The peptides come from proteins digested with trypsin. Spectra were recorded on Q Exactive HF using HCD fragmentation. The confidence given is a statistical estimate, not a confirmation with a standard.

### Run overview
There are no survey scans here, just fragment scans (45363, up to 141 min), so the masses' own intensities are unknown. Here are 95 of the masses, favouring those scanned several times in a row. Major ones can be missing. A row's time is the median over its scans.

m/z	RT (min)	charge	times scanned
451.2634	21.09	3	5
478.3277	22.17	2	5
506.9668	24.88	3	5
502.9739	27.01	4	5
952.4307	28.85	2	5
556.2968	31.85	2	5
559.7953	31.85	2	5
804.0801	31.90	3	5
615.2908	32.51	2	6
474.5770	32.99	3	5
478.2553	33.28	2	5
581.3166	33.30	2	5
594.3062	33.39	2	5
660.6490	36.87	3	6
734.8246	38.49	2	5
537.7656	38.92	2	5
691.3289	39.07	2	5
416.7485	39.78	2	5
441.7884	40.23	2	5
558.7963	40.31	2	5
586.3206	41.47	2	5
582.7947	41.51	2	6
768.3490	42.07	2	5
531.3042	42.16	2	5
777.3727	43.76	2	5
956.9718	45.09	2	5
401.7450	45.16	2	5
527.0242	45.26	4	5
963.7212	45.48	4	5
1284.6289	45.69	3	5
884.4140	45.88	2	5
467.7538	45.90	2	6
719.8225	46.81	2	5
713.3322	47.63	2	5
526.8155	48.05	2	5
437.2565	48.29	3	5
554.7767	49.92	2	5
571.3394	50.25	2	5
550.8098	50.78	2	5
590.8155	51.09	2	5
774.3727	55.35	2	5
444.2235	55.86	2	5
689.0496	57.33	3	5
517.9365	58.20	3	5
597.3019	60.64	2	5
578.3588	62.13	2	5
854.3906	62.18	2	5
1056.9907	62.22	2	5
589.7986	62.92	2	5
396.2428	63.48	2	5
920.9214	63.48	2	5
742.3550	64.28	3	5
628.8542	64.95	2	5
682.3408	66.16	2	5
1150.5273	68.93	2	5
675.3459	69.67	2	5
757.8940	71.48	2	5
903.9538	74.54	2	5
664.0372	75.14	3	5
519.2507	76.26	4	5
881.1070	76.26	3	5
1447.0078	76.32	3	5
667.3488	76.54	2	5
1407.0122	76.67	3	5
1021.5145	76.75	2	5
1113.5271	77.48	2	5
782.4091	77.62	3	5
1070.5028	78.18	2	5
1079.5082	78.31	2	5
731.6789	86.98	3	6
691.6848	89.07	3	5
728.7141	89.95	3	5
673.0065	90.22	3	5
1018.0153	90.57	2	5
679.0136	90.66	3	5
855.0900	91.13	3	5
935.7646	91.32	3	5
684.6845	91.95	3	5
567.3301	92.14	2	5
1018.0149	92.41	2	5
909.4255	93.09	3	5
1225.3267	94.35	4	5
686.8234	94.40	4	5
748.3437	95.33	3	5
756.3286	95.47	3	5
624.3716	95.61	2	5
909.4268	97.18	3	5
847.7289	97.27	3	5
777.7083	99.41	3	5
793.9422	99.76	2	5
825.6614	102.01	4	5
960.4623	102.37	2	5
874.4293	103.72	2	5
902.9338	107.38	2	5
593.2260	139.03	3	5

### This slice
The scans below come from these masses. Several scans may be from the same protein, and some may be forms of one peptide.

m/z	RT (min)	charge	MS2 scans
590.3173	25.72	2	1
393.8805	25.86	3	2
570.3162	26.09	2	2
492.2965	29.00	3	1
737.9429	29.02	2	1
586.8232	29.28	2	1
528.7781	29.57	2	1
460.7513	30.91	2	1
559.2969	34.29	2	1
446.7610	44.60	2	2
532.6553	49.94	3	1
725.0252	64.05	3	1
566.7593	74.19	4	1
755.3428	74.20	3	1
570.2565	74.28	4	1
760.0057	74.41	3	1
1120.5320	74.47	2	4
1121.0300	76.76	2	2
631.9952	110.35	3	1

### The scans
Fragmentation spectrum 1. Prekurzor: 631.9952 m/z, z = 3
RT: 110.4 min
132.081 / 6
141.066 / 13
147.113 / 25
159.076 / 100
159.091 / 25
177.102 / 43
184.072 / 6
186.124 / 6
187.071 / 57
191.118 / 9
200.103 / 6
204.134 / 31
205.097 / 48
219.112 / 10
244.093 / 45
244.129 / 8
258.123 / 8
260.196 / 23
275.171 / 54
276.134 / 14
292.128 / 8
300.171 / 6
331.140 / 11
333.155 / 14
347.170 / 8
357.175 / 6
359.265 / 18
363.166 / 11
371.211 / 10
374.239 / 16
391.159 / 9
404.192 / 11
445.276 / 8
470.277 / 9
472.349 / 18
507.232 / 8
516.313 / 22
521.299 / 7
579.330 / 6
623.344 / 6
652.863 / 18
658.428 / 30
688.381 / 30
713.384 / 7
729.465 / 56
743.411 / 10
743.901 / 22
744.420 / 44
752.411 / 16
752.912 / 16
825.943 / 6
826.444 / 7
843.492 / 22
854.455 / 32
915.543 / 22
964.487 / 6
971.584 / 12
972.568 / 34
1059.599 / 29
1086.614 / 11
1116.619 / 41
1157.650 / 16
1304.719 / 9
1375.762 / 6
Likeliest peptide: DAGFQAFADKVLDAAVAGK (0.99)
Peak assignments: 159.08: a2, 187.07: b2, 275.17: y3, 205.10: GF internal, 244.09: b3, 744.42: y8, 177.10: GF-CO internal, 854.46: y17++, 204.13: y2, 688.38: y14++, 147.11: y1, 843.49: y9, 743.90: y15-NH3++, 516.31: y6, 652.86: y13++, 1157.65: y12, 374.24: y4, 752.91: y15++ 13C, 752.41: y15++, 333.16: GFQ internal, 276.13: FQ internal, 971.58: y10, 404.19: AGFQ internal, 1086.61: y11, 363.17: a4, 743.41: y15-H2O++, 219.11: AF internal, 1304.72: y13, 191.12: AF-CO internal, 391.16: b4, 347.17: FQA internal, 445.28: y5, 244.13: DK internal, 826.44: y16++ 13C, 200.10: QA internal, 186.12: y2-H2O, 825.94: y16++, 1375.76: y14, 579.33: y12++, 357.18: DAAV internal

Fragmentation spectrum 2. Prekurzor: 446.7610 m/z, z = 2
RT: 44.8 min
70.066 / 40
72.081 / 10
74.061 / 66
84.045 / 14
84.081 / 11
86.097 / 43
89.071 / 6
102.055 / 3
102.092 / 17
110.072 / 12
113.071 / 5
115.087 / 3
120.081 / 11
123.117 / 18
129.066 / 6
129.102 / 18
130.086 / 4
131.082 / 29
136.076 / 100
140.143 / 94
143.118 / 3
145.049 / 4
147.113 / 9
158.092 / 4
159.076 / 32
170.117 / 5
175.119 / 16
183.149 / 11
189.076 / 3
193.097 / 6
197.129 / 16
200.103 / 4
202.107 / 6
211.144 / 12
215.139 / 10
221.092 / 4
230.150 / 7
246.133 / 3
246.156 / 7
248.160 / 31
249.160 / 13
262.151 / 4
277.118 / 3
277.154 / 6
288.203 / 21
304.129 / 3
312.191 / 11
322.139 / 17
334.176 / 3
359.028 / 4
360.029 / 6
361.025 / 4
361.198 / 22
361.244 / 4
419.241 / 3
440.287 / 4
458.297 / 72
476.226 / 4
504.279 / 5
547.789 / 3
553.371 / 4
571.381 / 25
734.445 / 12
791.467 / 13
Likeliest peptide: TGYLPITK (0.99)
Peak assignments: 136.08: immonium Y, 458.30: y4, 74.06: a1, 86.10: immonium L/I, 70.07: immonium P, 159.08: b2, 248.16: y2, 131.08: a2, 571.38: y5, 129.10: y1-H2O, 322.14: b3, 197.13: IT-H2O internal, 791.47: y7, 249.16: YL-CO internal, 211.14: LP internal, 734.45: y6, 84.08: immonium K-NH3, 183.15: LP-CO internal, 312.19: PIT internal, 215.14: IT internal, 147.11: y1, 230.15: y2-H2O, 277.15: YL internal, 193.10: GY-CO internal, 130.09: y1-NH3, 553.37: y5-H2O, 221.09: GY internal, 361.24: y3, 440.29: y4-H2O, 304.13: b3-H2O, 334.18: GYL internal

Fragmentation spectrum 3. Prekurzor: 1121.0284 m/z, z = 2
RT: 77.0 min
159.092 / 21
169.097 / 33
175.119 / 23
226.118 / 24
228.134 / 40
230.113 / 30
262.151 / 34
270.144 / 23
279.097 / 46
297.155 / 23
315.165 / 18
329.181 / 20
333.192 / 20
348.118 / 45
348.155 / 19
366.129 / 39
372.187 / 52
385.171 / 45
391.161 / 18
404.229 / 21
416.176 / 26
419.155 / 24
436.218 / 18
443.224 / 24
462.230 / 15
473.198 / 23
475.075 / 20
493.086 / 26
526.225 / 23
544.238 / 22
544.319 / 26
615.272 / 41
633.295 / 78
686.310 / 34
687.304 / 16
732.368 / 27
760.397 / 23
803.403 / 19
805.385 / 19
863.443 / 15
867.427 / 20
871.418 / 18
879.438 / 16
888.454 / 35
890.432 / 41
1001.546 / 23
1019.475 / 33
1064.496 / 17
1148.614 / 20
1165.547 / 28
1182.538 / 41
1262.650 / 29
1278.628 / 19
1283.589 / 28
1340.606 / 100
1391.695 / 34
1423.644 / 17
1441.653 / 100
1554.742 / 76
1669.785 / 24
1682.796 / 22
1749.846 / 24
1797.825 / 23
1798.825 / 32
Likeliest peptide: SGLNAEN(deam)YENFIQTDAAINR (0.98)
Peak assignments: 1554.74: y13, 372.19: b4, 888.45: y8, 1391.70: y12, 1798.83: y15, 1262.65: y11, 544.32: y5, 416.18: QTDA internal, 443.22: b5, 1669.79: y14, 175.12: y1, 760.40: y7, 1001.55: y9, 1148.61: y10, 871.42: y8-NH3, 391.16: ENF internal, 687.30: b7

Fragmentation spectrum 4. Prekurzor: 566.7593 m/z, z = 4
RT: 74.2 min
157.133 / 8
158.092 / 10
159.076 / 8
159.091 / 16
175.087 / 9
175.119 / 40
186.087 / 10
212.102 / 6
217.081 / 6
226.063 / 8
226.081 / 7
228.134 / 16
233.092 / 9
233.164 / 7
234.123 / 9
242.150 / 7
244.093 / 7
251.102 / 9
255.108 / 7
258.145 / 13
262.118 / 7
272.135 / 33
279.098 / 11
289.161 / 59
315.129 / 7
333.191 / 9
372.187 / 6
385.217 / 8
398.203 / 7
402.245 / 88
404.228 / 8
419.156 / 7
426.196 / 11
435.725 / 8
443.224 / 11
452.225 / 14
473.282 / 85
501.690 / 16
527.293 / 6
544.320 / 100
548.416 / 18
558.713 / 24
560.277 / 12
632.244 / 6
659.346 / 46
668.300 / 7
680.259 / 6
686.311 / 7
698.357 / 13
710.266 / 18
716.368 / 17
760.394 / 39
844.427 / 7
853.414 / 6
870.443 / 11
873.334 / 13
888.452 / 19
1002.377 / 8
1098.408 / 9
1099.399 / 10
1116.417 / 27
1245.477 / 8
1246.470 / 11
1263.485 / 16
Compared with scan 3, this peptide measures about 22.97 Da heavier. Shared peaks include that scan's b4, b5, y1, y5, y7 and y8. Moved by the same mass: scan 3's b7 to 710.27.
Likeliest peptide: SGLNAENYENFIQTDAAINR + an aluminium ion in place of three protons (+23.958 Da) (site open) (0.90)
Peak assignments: 544.32: y5, 402.25: y3, 473.28: y4, 289.16: y2, 659.35: y6, 175.12: y1, 760.39: y7, 272.14: y2-NH3, 1116.42: b10, 888.45: y8, 710.27: b7, 228.13: LN internal, 1263.49: b11, 258.15: b3, 873.33: b8, 426.20: b5-NH3, 870.44: y8-H2O, 443.22: b5, 1246.47: b11-H2O 13C, 186.09: NA internal, 1099.40: b10-NH3, 158.09: y1-NH3, 234.12: NF-CO internal, 1098.41: b10-H2O, 385.22: y3-NH3, 1002.38: b9, 1245.48: b11-H2O, 435.73: y8-H2O++, 242.15: IQ internal, 226.08: EN-H2O internal, 262.12: NF internal, 244.09: EN internal, 217.08: TD internal, 527.29: y5-NH3, 372.19: b4

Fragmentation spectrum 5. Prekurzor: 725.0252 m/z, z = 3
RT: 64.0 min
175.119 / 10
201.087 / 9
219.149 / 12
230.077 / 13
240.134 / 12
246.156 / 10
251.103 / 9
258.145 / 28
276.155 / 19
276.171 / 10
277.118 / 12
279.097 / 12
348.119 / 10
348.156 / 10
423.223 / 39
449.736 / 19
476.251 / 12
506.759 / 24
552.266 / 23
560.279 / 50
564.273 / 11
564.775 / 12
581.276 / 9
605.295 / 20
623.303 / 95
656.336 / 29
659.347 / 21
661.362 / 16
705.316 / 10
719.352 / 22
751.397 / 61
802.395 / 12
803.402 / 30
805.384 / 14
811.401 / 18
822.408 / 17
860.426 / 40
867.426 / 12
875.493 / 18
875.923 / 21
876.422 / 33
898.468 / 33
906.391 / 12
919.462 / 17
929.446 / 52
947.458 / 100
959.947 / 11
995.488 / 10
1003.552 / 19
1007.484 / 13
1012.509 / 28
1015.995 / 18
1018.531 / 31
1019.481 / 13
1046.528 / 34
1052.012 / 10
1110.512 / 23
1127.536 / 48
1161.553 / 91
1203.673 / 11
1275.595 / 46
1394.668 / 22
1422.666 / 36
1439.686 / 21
Likeliest peptide: AAIERDFGSVDNFKAEFEK (0.99)
Peak assignments: 947.46: b9, 623.30: y5, 1161.55: b11, 751.40: y6, 929.45: b9-H2O, 1127.54: y9, 1275.60: b12, 860.43: b8, 423.22: y3, 1422.67: b13, 1046.53: b10, 876.42: b16++ 13C, 898.47: y7, 1018.53: a10, 803.40: b7, 656.34: b6, 1012.51: y8, 258.15: y2-H2O, 506.76: y8++, 552.27: y4, 1110.51: y9-NH3, 1394.67: a13, 719.35: parent-NH3+++, 875.92: b16++, 605.30: y5-H2O, 449.74: y7++, 276.16: y2, 811.40: b15++, 1016.00: y17++, 919.46: a9, 230.08: DN internal, 1007.48: y17-NH3++, 802.40: b15-H2O++, 564.78: y9++ 13C, 277.12: EF internal, 476.25: FKAE internal, 564.27: y9++, 995.49: y8-NH3, 348.16: AEF internal, 276.17: FK internal, 201.09: AE internal, 581.28: b11++

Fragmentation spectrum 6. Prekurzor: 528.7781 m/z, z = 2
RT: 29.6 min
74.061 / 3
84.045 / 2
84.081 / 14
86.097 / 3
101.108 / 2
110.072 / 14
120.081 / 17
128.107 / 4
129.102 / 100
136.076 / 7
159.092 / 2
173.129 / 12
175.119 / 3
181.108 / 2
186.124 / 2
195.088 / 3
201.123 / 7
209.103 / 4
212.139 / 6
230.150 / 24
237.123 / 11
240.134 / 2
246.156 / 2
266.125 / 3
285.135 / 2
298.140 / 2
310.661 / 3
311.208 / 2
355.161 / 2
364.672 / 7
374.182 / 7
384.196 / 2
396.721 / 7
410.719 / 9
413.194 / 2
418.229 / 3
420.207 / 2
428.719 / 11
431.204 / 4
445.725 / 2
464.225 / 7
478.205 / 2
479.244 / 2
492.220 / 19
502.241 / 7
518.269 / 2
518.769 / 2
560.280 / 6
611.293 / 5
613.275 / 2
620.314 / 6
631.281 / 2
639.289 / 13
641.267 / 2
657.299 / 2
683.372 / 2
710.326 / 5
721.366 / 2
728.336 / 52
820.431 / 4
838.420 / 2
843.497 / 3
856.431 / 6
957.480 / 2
Likeliest peptide: VTKPEAGHFA (0.99)
Peak assignments: 728.34: y7, 230.15: TK internal, 492.22: PEAGH internal, 120.08: immonium F, 84.08: immonium K-NH3, 110.07: immonium H, 639.29: PEAGHF internal, 173.13: a2, 428.72: y8++, 237.12: y2, 410.72: b8++, 201.12: b2, 364.67: y7++, 502.24: y5, 374.18: y3, 856.43: y8, 212.14: TK-H2O internal, 710.33: y7-H2O, 820.43: b8, 431.20: y4, 74.06: immonium T, 266.13: AGH internal, 195.09: GH internal, 957.48: y9, 413.19: y4-H2O, 84.05: immonium E-H2O, 683.37: b7, 631.28: y6, 420.21: y8-NH3++, 479.24: y9++, 285.14: HF internal, 838.42: y8-H2O, 311.21: b3-H2O, 613.28: y6-H2O, 101.11: immonium K, 355.16: PEAG internal, 298.14: PEA internal

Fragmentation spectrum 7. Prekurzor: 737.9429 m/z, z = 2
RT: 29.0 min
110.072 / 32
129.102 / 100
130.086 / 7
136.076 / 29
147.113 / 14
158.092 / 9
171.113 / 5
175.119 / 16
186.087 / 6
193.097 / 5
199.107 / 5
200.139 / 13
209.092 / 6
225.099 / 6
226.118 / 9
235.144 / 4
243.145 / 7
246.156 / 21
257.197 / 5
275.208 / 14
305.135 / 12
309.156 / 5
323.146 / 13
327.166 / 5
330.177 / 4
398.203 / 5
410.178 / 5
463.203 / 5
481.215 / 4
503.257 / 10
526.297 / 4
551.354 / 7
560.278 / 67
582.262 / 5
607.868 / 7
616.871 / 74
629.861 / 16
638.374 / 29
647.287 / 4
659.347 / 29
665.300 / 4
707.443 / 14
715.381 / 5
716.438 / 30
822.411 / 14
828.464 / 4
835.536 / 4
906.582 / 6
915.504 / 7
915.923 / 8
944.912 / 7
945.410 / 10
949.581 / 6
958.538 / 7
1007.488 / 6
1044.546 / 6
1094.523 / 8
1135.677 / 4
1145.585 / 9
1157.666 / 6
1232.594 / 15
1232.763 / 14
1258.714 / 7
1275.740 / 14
Likeliest peptide: AKPTQAK(carb)GVYIKK (0.45); AK(carb)PTQAKGVYIKK (0.05); something else (0.50)
The peaks do not settle the modification site.
Peak assignments for the leading candidate: 129.10: y1-H2O, 136.08: immonium Y, 638.37: y11++, 629.86: y11-NH3++, 1275.74: y11, 275.21: y2, 707.44: y6, 147.11: y1, 200.14: b2, 130.09: y1-NH3, 551.35: y4, 1258.71: y11-NH3, 949.58: y8, 309.16: PTQ-H2O internal, 398.20: PTQA internal, 257.20: y2-H2O, 327.17: PTQ internal, 526.30: b5

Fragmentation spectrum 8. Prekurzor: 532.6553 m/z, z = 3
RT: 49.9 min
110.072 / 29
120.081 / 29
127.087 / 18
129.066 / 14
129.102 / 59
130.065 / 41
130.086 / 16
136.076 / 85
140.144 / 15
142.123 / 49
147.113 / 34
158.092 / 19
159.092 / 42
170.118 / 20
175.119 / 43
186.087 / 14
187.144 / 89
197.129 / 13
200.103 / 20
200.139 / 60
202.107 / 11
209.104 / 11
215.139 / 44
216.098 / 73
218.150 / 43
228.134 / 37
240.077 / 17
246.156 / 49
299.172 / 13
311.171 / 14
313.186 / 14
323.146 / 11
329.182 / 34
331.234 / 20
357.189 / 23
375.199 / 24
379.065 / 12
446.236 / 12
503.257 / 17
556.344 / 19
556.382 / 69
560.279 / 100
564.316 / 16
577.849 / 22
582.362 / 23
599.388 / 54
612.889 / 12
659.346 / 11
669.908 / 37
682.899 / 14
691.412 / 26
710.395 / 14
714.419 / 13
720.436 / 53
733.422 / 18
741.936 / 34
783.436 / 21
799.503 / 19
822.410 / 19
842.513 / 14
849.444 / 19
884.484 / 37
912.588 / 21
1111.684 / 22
Likeliest peptide: not identified

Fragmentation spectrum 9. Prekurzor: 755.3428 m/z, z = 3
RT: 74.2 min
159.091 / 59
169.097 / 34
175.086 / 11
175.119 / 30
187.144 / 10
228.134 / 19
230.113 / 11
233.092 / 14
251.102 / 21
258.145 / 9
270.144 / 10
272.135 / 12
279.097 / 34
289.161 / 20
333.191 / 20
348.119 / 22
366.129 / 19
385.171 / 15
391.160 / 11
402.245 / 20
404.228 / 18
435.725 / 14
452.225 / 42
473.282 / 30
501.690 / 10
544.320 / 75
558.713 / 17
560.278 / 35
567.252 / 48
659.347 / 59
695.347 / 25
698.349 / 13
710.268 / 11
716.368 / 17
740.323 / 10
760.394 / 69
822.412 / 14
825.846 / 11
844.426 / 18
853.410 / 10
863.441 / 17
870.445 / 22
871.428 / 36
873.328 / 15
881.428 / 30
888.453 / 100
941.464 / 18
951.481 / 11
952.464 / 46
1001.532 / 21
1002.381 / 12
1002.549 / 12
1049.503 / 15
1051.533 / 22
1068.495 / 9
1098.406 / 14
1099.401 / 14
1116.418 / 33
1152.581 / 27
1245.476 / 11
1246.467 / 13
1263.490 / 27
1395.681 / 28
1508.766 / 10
The same neutral mass as scan 4, at another charge and at about the same time. The peaks in common include scan 4's y1, y2, y3, y4, y5, y6, y7 and y8.
Likeliest peptide: SGLNAENYENFIQTDAAINR, carrying an aluminium ion in place of three protons (+23.958 Da) at an undetermined site (0.90)
Peak assignments: 888.45: y8, 544.32: y5, 760.39: y7, 659.35: y6, 871.43: y8-NH3, 1116.42: b10, 175.12: y1, 473.28: y4, 1263.49: b11, 870.45: y8-H2O, 1001.53: y9, 289.16: y2, 402.25: y3, 228.13: LN internal, 873.33: b8, 1099.40: b10-H2O 13C, 435.73: y8-H2O++, 1098.41: b10-H2O, 1246.47: b11-NH3, 1002.38: b9, 272.14: y2-NH3, 1245.48: b11-H2O, 391.16: ENF internal, 230.11: QT internal, 710.27: b7, 258.15: b3

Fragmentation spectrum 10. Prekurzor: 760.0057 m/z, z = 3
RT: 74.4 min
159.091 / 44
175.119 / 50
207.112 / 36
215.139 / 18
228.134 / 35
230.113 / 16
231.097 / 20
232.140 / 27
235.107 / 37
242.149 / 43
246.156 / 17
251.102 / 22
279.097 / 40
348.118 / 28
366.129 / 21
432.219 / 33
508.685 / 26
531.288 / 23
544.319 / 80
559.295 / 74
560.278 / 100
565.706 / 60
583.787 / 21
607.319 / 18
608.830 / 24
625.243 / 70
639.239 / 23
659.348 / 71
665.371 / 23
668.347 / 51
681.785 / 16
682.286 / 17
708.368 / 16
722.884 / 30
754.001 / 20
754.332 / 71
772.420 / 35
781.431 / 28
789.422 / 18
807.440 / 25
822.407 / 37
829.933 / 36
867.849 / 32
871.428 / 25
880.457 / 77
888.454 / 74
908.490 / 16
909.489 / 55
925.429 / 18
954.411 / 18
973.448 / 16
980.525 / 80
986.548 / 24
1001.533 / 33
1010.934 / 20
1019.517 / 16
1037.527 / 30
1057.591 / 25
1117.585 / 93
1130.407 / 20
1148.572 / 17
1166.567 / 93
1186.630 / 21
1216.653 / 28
Likeliest peptide: SGLNAENYENFIQTDAAINR with a calcium ion in place of two protons (+37.947 Da); the site is not settled (0.40); something else (0.60)
Peak assignments: 544.32: y5, 888.45: y8, 754.33: parent-NH3+++, 659.35: y6, 175.12: y1, 1001.53: y9, 871.43: y8-NH3, 1010.93: y17++, 1130.41: b10, 754.00: parent-H2O+++

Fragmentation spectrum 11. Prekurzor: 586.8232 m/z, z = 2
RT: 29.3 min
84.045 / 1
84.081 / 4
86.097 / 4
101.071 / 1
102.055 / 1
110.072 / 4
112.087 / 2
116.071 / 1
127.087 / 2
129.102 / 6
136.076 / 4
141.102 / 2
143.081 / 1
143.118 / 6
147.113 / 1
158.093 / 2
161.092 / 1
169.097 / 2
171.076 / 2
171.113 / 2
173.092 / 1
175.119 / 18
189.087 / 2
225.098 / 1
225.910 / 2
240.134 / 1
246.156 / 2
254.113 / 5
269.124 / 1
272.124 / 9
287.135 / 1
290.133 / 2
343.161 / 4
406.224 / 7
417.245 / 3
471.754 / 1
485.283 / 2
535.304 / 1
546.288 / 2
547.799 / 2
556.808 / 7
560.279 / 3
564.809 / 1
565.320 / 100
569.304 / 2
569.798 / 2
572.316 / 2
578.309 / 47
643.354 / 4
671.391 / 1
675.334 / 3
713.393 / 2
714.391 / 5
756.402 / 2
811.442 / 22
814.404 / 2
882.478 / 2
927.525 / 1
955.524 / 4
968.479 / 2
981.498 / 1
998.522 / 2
Likeliest peptide: GIK(carb)REEIER (0.70); something else (0.30)
Peak assignments: 578.31: parent-NH3++, 175.12: y1, 143.12: a2, 86.10: immonium L/I, 417.25: y3, 675.33: y5, 158.09: y1-NH3, 814.40: y6-NH3, 998.52: b8, 112.09: immonium R-NH3, 756.40: b6, 171.11: b2, 546.29: y4, 287.14: y2-NH3, 84.05: immonium E-H2O, 102.06: immonium E, 981.50: b8-NH3

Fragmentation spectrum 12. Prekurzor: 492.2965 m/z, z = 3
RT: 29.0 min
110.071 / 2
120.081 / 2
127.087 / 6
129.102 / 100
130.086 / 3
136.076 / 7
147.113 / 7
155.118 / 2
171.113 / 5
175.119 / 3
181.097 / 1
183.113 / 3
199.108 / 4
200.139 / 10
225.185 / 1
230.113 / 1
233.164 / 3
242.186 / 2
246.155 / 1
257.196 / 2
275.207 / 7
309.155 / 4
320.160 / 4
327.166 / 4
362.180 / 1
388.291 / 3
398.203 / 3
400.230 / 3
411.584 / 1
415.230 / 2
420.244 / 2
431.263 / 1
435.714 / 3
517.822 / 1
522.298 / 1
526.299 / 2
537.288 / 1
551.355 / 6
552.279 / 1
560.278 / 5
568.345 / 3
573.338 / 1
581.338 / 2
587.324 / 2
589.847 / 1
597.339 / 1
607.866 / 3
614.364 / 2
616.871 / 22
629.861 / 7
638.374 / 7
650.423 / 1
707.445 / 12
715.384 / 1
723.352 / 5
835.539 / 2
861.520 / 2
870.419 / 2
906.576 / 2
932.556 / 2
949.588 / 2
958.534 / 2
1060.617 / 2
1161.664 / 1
Likeliest peptide: AKPTQAK(carb)GVYIKK (0.85); something else (0.15)
Peak assignments: 129.10: y1-H2O, 707.45: y6, 200.14: b2, 275.21: y2, 638.37: y11++, 629.86: y11-NH3++, 136.08: immonium Y, 147.11: y1, 551.36: y4, 309.16: PTQ-H2O internal, 327.17: PTQ internal, 320.16: GVY internal, 130.09: y1-NH3, 398.20: PTQA internal, 388.29: y3, 183.11: b2-NH3, 932.56: y8-NH3, 1060.62: y9-NH3, 526.30: b5, 861.52: y7-NH3, 949.59: y8, 257.20: y2-H2O, 581.34: y10-NH3++, 589.85: y10++, 431.26: y7-NH3++, 650.42: y5, 597.34: b6, 1161.66: y10-NH3

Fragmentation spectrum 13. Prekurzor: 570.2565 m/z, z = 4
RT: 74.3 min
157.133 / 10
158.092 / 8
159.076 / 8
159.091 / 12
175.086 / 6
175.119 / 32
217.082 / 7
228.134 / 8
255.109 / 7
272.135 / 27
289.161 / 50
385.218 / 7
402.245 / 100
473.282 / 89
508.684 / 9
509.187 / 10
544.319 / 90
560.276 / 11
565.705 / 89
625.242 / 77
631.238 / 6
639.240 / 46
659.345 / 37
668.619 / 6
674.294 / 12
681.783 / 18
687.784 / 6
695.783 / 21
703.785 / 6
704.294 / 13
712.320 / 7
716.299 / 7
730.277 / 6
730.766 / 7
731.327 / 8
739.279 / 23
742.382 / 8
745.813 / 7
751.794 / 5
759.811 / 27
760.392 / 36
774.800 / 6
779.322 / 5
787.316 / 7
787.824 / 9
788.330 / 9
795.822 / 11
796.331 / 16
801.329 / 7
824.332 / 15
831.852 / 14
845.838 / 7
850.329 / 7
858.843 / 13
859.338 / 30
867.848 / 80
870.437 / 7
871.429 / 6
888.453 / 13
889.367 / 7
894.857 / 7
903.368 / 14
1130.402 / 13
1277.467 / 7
Relative to scan 4, this peptide measures about 13.99 Da heavier. Recurring here: scan 4's y1, y2, y3, y4, y5, y6, y7 and y8. Shifted by that mass: scan 4's b10 to 1130.40, b11 to 1277.47.
Likeliest peptide: SGLNAENYENFIQTDAAINR with a calcium ion in place of two protons (+37.947 Da); the site is not settled (0.90)
Peak assignments: 402.25: y3, 544.32: y5, 473.28: y4, 289.16: y2, 659.35: y6, 760.39: y7, 175.12: y1, 272.14: y2-NH3, 888.45: y8, 1130.40: b10, 158.09: y1-NH3, 742.38: y7-H2O, 228.13: LN internal, 217.08: TD internal, 1277.47: b11, 385.22: y3-NH3, 870.44: y8-H2O, 871.43: y8-NH3

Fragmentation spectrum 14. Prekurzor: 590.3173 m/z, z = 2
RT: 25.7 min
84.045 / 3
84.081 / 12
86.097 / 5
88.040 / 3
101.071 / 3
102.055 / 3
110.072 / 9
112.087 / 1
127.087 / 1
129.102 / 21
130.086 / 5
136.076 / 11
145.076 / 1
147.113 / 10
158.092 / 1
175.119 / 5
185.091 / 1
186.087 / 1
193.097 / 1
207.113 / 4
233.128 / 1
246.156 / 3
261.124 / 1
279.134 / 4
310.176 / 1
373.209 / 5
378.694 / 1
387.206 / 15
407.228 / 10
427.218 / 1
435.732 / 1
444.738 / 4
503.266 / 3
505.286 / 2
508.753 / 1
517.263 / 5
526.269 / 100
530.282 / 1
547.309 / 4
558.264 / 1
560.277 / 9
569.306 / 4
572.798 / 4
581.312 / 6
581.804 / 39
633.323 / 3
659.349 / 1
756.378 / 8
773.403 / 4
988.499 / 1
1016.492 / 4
Likeliest peptide: AYRRPEPYK (0.99)
Peak assignments: 581.80: parent-NH3++, 129.10: y1-H2O, 387.21: b6++, 84.08: immonium K-NH3, 136.08: immonium Y, 147.11: y1, 407.23: y3, 756.38: b6-NH3, 581.31: parent-H2O++, 130.09: y1-NH3, 517.26: b8++, 773.40: b6, 207.11: a2, 547.31: b4, 1016.49: b8-NH3, 633.32: y5, 84.05: immonium E-H2O, 102.06: immonium E, 378.69: b6-NH3++, 530.28: b4-NH3, 435.73: b7++, 427.22: b7-NH3++, 310.18: y2, 112.09: immonium R-NH3, 508.75: b8-NH3++

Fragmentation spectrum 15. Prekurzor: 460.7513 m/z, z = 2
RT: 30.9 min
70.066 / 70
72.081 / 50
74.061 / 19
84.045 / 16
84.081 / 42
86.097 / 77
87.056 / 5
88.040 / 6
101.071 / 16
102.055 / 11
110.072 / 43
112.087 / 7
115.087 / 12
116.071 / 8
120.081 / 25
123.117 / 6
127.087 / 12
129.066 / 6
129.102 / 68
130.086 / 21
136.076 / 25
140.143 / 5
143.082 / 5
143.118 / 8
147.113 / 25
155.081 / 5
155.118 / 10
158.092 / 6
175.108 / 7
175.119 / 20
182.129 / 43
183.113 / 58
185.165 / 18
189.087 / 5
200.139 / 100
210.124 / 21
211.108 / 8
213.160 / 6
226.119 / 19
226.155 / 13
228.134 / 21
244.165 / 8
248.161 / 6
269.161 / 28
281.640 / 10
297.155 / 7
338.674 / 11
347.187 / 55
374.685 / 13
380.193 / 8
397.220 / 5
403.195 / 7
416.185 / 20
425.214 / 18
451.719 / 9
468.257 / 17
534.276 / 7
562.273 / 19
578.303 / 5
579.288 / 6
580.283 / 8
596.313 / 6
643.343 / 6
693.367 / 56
Likeliest peptide: QVPQAQHI (0.99)
Peak assignments: 200.14: a2, 86.10: immonium L/I, 70.07: immonium P, 693.37: y6, 347.19: y6++, 72.08: immonium V, 110.07: immonium H, 269.16: y2, 210.12: b2-H2O, 228.13: b2, 562.27: PQAQH internal, 226.12: y4-NH3++, 425.21: PQAQ internal, 468.26: y4, 84.05: immonium Q-NH3, 101.07: a1, 338.67: y6-NH3++, 380.19: y3-NH3, 211.11: b2-NH3, 297.16: PQA internal, 596.31: y5, 579.29: y5-NH3, 397.22: y3

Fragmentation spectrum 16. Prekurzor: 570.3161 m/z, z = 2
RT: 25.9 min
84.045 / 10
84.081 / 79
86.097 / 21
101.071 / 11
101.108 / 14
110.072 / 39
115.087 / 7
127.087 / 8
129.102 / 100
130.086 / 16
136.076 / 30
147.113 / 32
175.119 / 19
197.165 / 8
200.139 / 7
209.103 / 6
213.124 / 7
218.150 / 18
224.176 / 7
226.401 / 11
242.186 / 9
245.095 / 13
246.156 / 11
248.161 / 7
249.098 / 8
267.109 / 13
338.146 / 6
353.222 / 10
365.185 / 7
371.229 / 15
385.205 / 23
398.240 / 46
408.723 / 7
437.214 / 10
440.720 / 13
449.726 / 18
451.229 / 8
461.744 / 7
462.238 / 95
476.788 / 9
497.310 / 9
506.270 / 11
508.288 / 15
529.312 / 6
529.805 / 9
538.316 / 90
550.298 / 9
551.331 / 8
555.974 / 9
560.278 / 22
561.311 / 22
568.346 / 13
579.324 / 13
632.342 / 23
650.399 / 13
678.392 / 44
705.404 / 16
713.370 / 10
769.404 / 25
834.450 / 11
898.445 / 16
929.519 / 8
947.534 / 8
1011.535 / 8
Likeliest peptide: KLEHAVPM(ox)AK (0.98)
Peak assignments: 129.10: y1-H2O, 462.24: y4, 538.32: parent-CH4SO++, 84.08: immonium K-NH3, 398.24: y4-CH4SO, 678.39: b6, 110.07: immonium H, 147.11: y1, 769.40: y7, 632.34: y6, 385.21: y7++, 561.31: y5, 86.10: immonium L/I, 218.15: y2, 449.73: y8++, 898.45: y8, 705.40: y7-CH4SO, 130.09: y1-NH3, 508.29: b4, 371.23: b3, 101.11: a1, 440.72: y8-H2O++, 267.11: EH internal, 579.32: b5, 568.35: y6-CH4SO, 245.10: PM(ox) internal, 650.40: a6, 834.45: y8-CH4SO, 506.27: y9++, 84.05: immonium E-H2O, 353.22: b3-H2O, 437.21: EHAV internal, 497.31: y5-CH4SO, 242.19: b2, 551.33: a5, 947.53: y9-CH4SO, 1011.54: y9, 249.10: EH-H2O internal, 929.52: b9-CH4SO, 451.23: LEHA internal, 224.18: b2-H2O, 365.19: y3, 200.14: y2-H2O, 461.74: b8++, 209.10: HA internal, 338.15: EHA internal

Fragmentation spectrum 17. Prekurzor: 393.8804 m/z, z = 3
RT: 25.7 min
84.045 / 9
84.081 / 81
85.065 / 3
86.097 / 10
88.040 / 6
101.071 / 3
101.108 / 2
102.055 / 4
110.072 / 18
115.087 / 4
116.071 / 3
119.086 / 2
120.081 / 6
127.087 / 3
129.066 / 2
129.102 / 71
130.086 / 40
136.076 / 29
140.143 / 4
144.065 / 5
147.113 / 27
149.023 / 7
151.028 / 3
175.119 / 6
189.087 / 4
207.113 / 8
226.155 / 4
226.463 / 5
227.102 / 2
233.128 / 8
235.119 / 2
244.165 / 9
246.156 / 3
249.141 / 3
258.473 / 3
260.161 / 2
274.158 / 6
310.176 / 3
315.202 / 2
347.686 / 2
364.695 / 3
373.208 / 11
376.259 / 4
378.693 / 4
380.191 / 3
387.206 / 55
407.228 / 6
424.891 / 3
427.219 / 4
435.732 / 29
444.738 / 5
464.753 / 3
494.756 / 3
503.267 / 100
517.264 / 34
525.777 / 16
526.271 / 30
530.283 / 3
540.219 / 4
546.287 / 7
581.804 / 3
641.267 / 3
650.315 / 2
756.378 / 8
Same neutral mass as scan 14, in a different charge state and at about the same time. Shared peaks include scan 14's b6++, b7++, b8++, y1, y2 and y3.
Likeliest peptide: AYRRPEPYK (0.98)
Peak assignments: 84.08: immonium K-NH3, 129.10: y1-H2O, 387.21: b6++, 130.09: y1-NH3, 517.26: b8++, 435.73: b7++, 136.08: immonium Y, 147.11: y1, 84.05: immonium E-H2O, 756.38: b6-NH3, 207.11: a2, 546.29: y8-NH3++, 407.23: y3, 274.16: b4++, 427.22: b7-NH3++, 378.69: b6-NH3++, 102.06: immonium E, 310.18: y2, 464.75: y7-NH3++, 530.28: b4-NH3, 101.11: immonium K

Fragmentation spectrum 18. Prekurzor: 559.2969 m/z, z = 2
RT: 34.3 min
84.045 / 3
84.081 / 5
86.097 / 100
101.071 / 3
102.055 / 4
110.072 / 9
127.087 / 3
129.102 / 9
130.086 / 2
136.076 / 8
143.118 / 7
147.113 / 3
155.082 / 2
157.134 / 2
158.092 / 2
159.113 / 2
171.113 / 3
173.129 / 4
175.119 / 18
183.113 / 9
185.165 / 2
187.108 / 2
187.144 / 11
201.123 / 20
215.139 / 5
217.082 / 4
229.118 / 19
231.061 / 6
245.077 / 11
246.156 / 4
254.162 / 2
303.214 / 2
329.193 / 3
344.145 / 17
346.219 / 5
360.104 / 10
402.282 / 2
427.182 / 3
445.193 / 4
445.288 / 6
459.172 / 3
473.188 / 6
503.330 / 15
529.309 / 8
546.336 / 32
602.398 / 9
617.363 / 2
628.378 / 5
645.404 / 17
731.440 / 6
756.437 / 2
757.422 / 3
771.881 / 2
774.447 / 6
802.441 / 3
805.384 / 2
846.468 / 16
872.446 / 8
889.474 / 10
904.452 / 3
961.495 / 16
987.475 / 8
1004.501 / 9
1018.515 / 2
Likeliest peptide: EVDISEKAAR (0.95)
Peak assignments: 86.10: immonium L/I, 201.12: a2, 229.12: b2, 175.12: y1, 344.15: b3, 889.47: y8, 445.29: y4, 774.45: y7, 84.08: immonium K-NH3, 217.08: SE internal, 445.19: DISE internal, 102.06: a1, 246.16: y2, 84.05: immonium E-H2O, 757.42: y7-NH3, 158.09: y1-NH3, 756.44: y7-H2O

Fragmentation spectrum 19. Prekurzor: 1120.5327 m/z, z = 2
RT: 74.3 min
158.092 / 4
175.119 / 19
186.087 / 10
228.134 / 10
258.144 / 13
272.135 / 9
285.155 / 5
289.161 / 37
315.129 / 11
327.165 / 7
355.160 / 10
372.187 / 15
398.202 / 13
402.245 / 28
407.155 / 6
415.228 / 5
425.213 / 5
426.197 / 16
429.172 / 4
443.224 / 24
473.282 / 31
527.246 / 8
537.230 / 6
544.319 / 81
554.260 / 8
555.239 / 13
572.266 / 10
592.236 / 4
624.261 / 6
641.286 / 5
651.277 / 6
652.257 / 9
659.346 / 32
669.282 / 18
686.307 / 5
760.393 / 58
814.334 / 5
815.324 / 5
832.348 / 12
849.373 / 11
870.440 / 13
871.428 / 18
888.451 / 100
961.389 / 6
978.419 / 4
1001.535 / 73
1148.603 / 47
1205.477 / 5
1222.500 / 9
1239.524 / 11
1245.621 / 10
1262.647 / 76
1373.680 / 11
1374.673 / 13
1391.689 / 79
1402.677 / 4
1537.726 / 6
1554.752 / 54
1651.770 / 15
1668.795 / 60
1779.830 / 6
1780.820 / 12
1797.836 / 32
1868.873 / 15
Relative to scan 3, the neutral mass is about 0.99 Da lighter. Shared peaks include that scan's y5, y7, y8, y9, y10, y11, y12 and y13. Moved by the same mass: scan 3's b7 to 686.31, y14 to 1668.80, y15 to 1797.84.
Likeliest peptide: SGLNAENYENFIQTDAAINR (0.99)
Peak assignments: 888.45: y8, 544.32: y5, 1391.69: y12, 1262.65: y11, 1001.54: y9, 1668.80: y14, 760.39: y7, 1554.75: y13, 1148.60: y10, 289.16: y2, 659.35: y6, 1797.84: y15, 473.28: y4, 402.25: y3, 443.22: b5, 175.12: y1, 871.43: y8-NH3, 669.28: b7-NH3, 426.20: b5-NH3, 372.19: b4, 1651.77: y14-NH3, 1868.87: y16, 1374.67: y12-NH3, 870.44: y8-H2O, 258.14: b3, 555.24: b6-NH3, 1780.82: y15-NH3, 832.35: b8-NH3, 1373.68: y12-H2O, 849.37: b8, 1239.52: b11, 315.13: NAE internal, 186.09: NA internal, 355.16: b4-NH3, 572.27: b6, 228.13: LN internal, 1245.62: y11-NH3, 1222.50: b11-NH3, 272.14: y2-NH3, 554.26: b6-H2O, 961.39: b9-NH3, 1779.83: y15-H2O, 407.16: ENY internal, 1537.73: y13-NH3, 425.21: b5-H2O, 285.16: GLN internal, 686.31: b7, 415.23: a5, 429.17: NAEN internal, 158.09: y1-NH3, 978.42: b9

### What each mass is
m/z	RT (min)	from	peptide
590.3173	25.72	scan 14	AYRRPEPYK
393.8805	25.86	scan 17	AYRRPEPYK
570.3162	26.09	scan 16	KLEHAVPM(ox)AK
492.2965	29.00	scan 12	AKPTQAK(carb)GVYIKK
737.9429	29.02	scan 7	AKPTQAK(carb)GVYIKK (only a guess)
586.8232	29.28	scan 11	GIK(carb)REEIER (uncertain)
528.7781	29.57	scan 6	VTKPEAGHFA
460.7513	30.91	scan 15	QVPQAQHI
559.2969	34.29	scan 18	EVDISEKAAR
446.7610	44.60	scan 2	TGYLPITK
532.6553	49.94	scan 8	unknown
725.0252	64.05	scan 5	AAIERDFGSVDNFKAEFEK
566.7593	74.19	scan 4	SGLNAENYENFIQTDAAINR, carrying an aluminium ion in place of three protons (+23.958 Da) at an undetermined site
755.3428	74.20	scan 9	SGLNAENYENFIQTDAAINR + an aluminium ion in place of three protons (+23.958 Da) (site open)
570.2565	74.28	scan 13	SGLNAENYENFIQTDAAINR plus a calcium ion in place of two protons (+37.947 Da), site not determined
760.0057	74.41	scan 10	SGLNAENYENFIQTDAAINR + a calcium ion in place of two protons (+37.947 Da) (site open) (only a guess)
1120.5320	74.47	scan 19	SGLNAENYENFIQTDAAINR
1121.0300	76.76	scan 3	SGLNAEN(deam)YENFIQTDAAINR
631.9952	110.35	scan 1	DAGFQAFADKVLDAAVAGK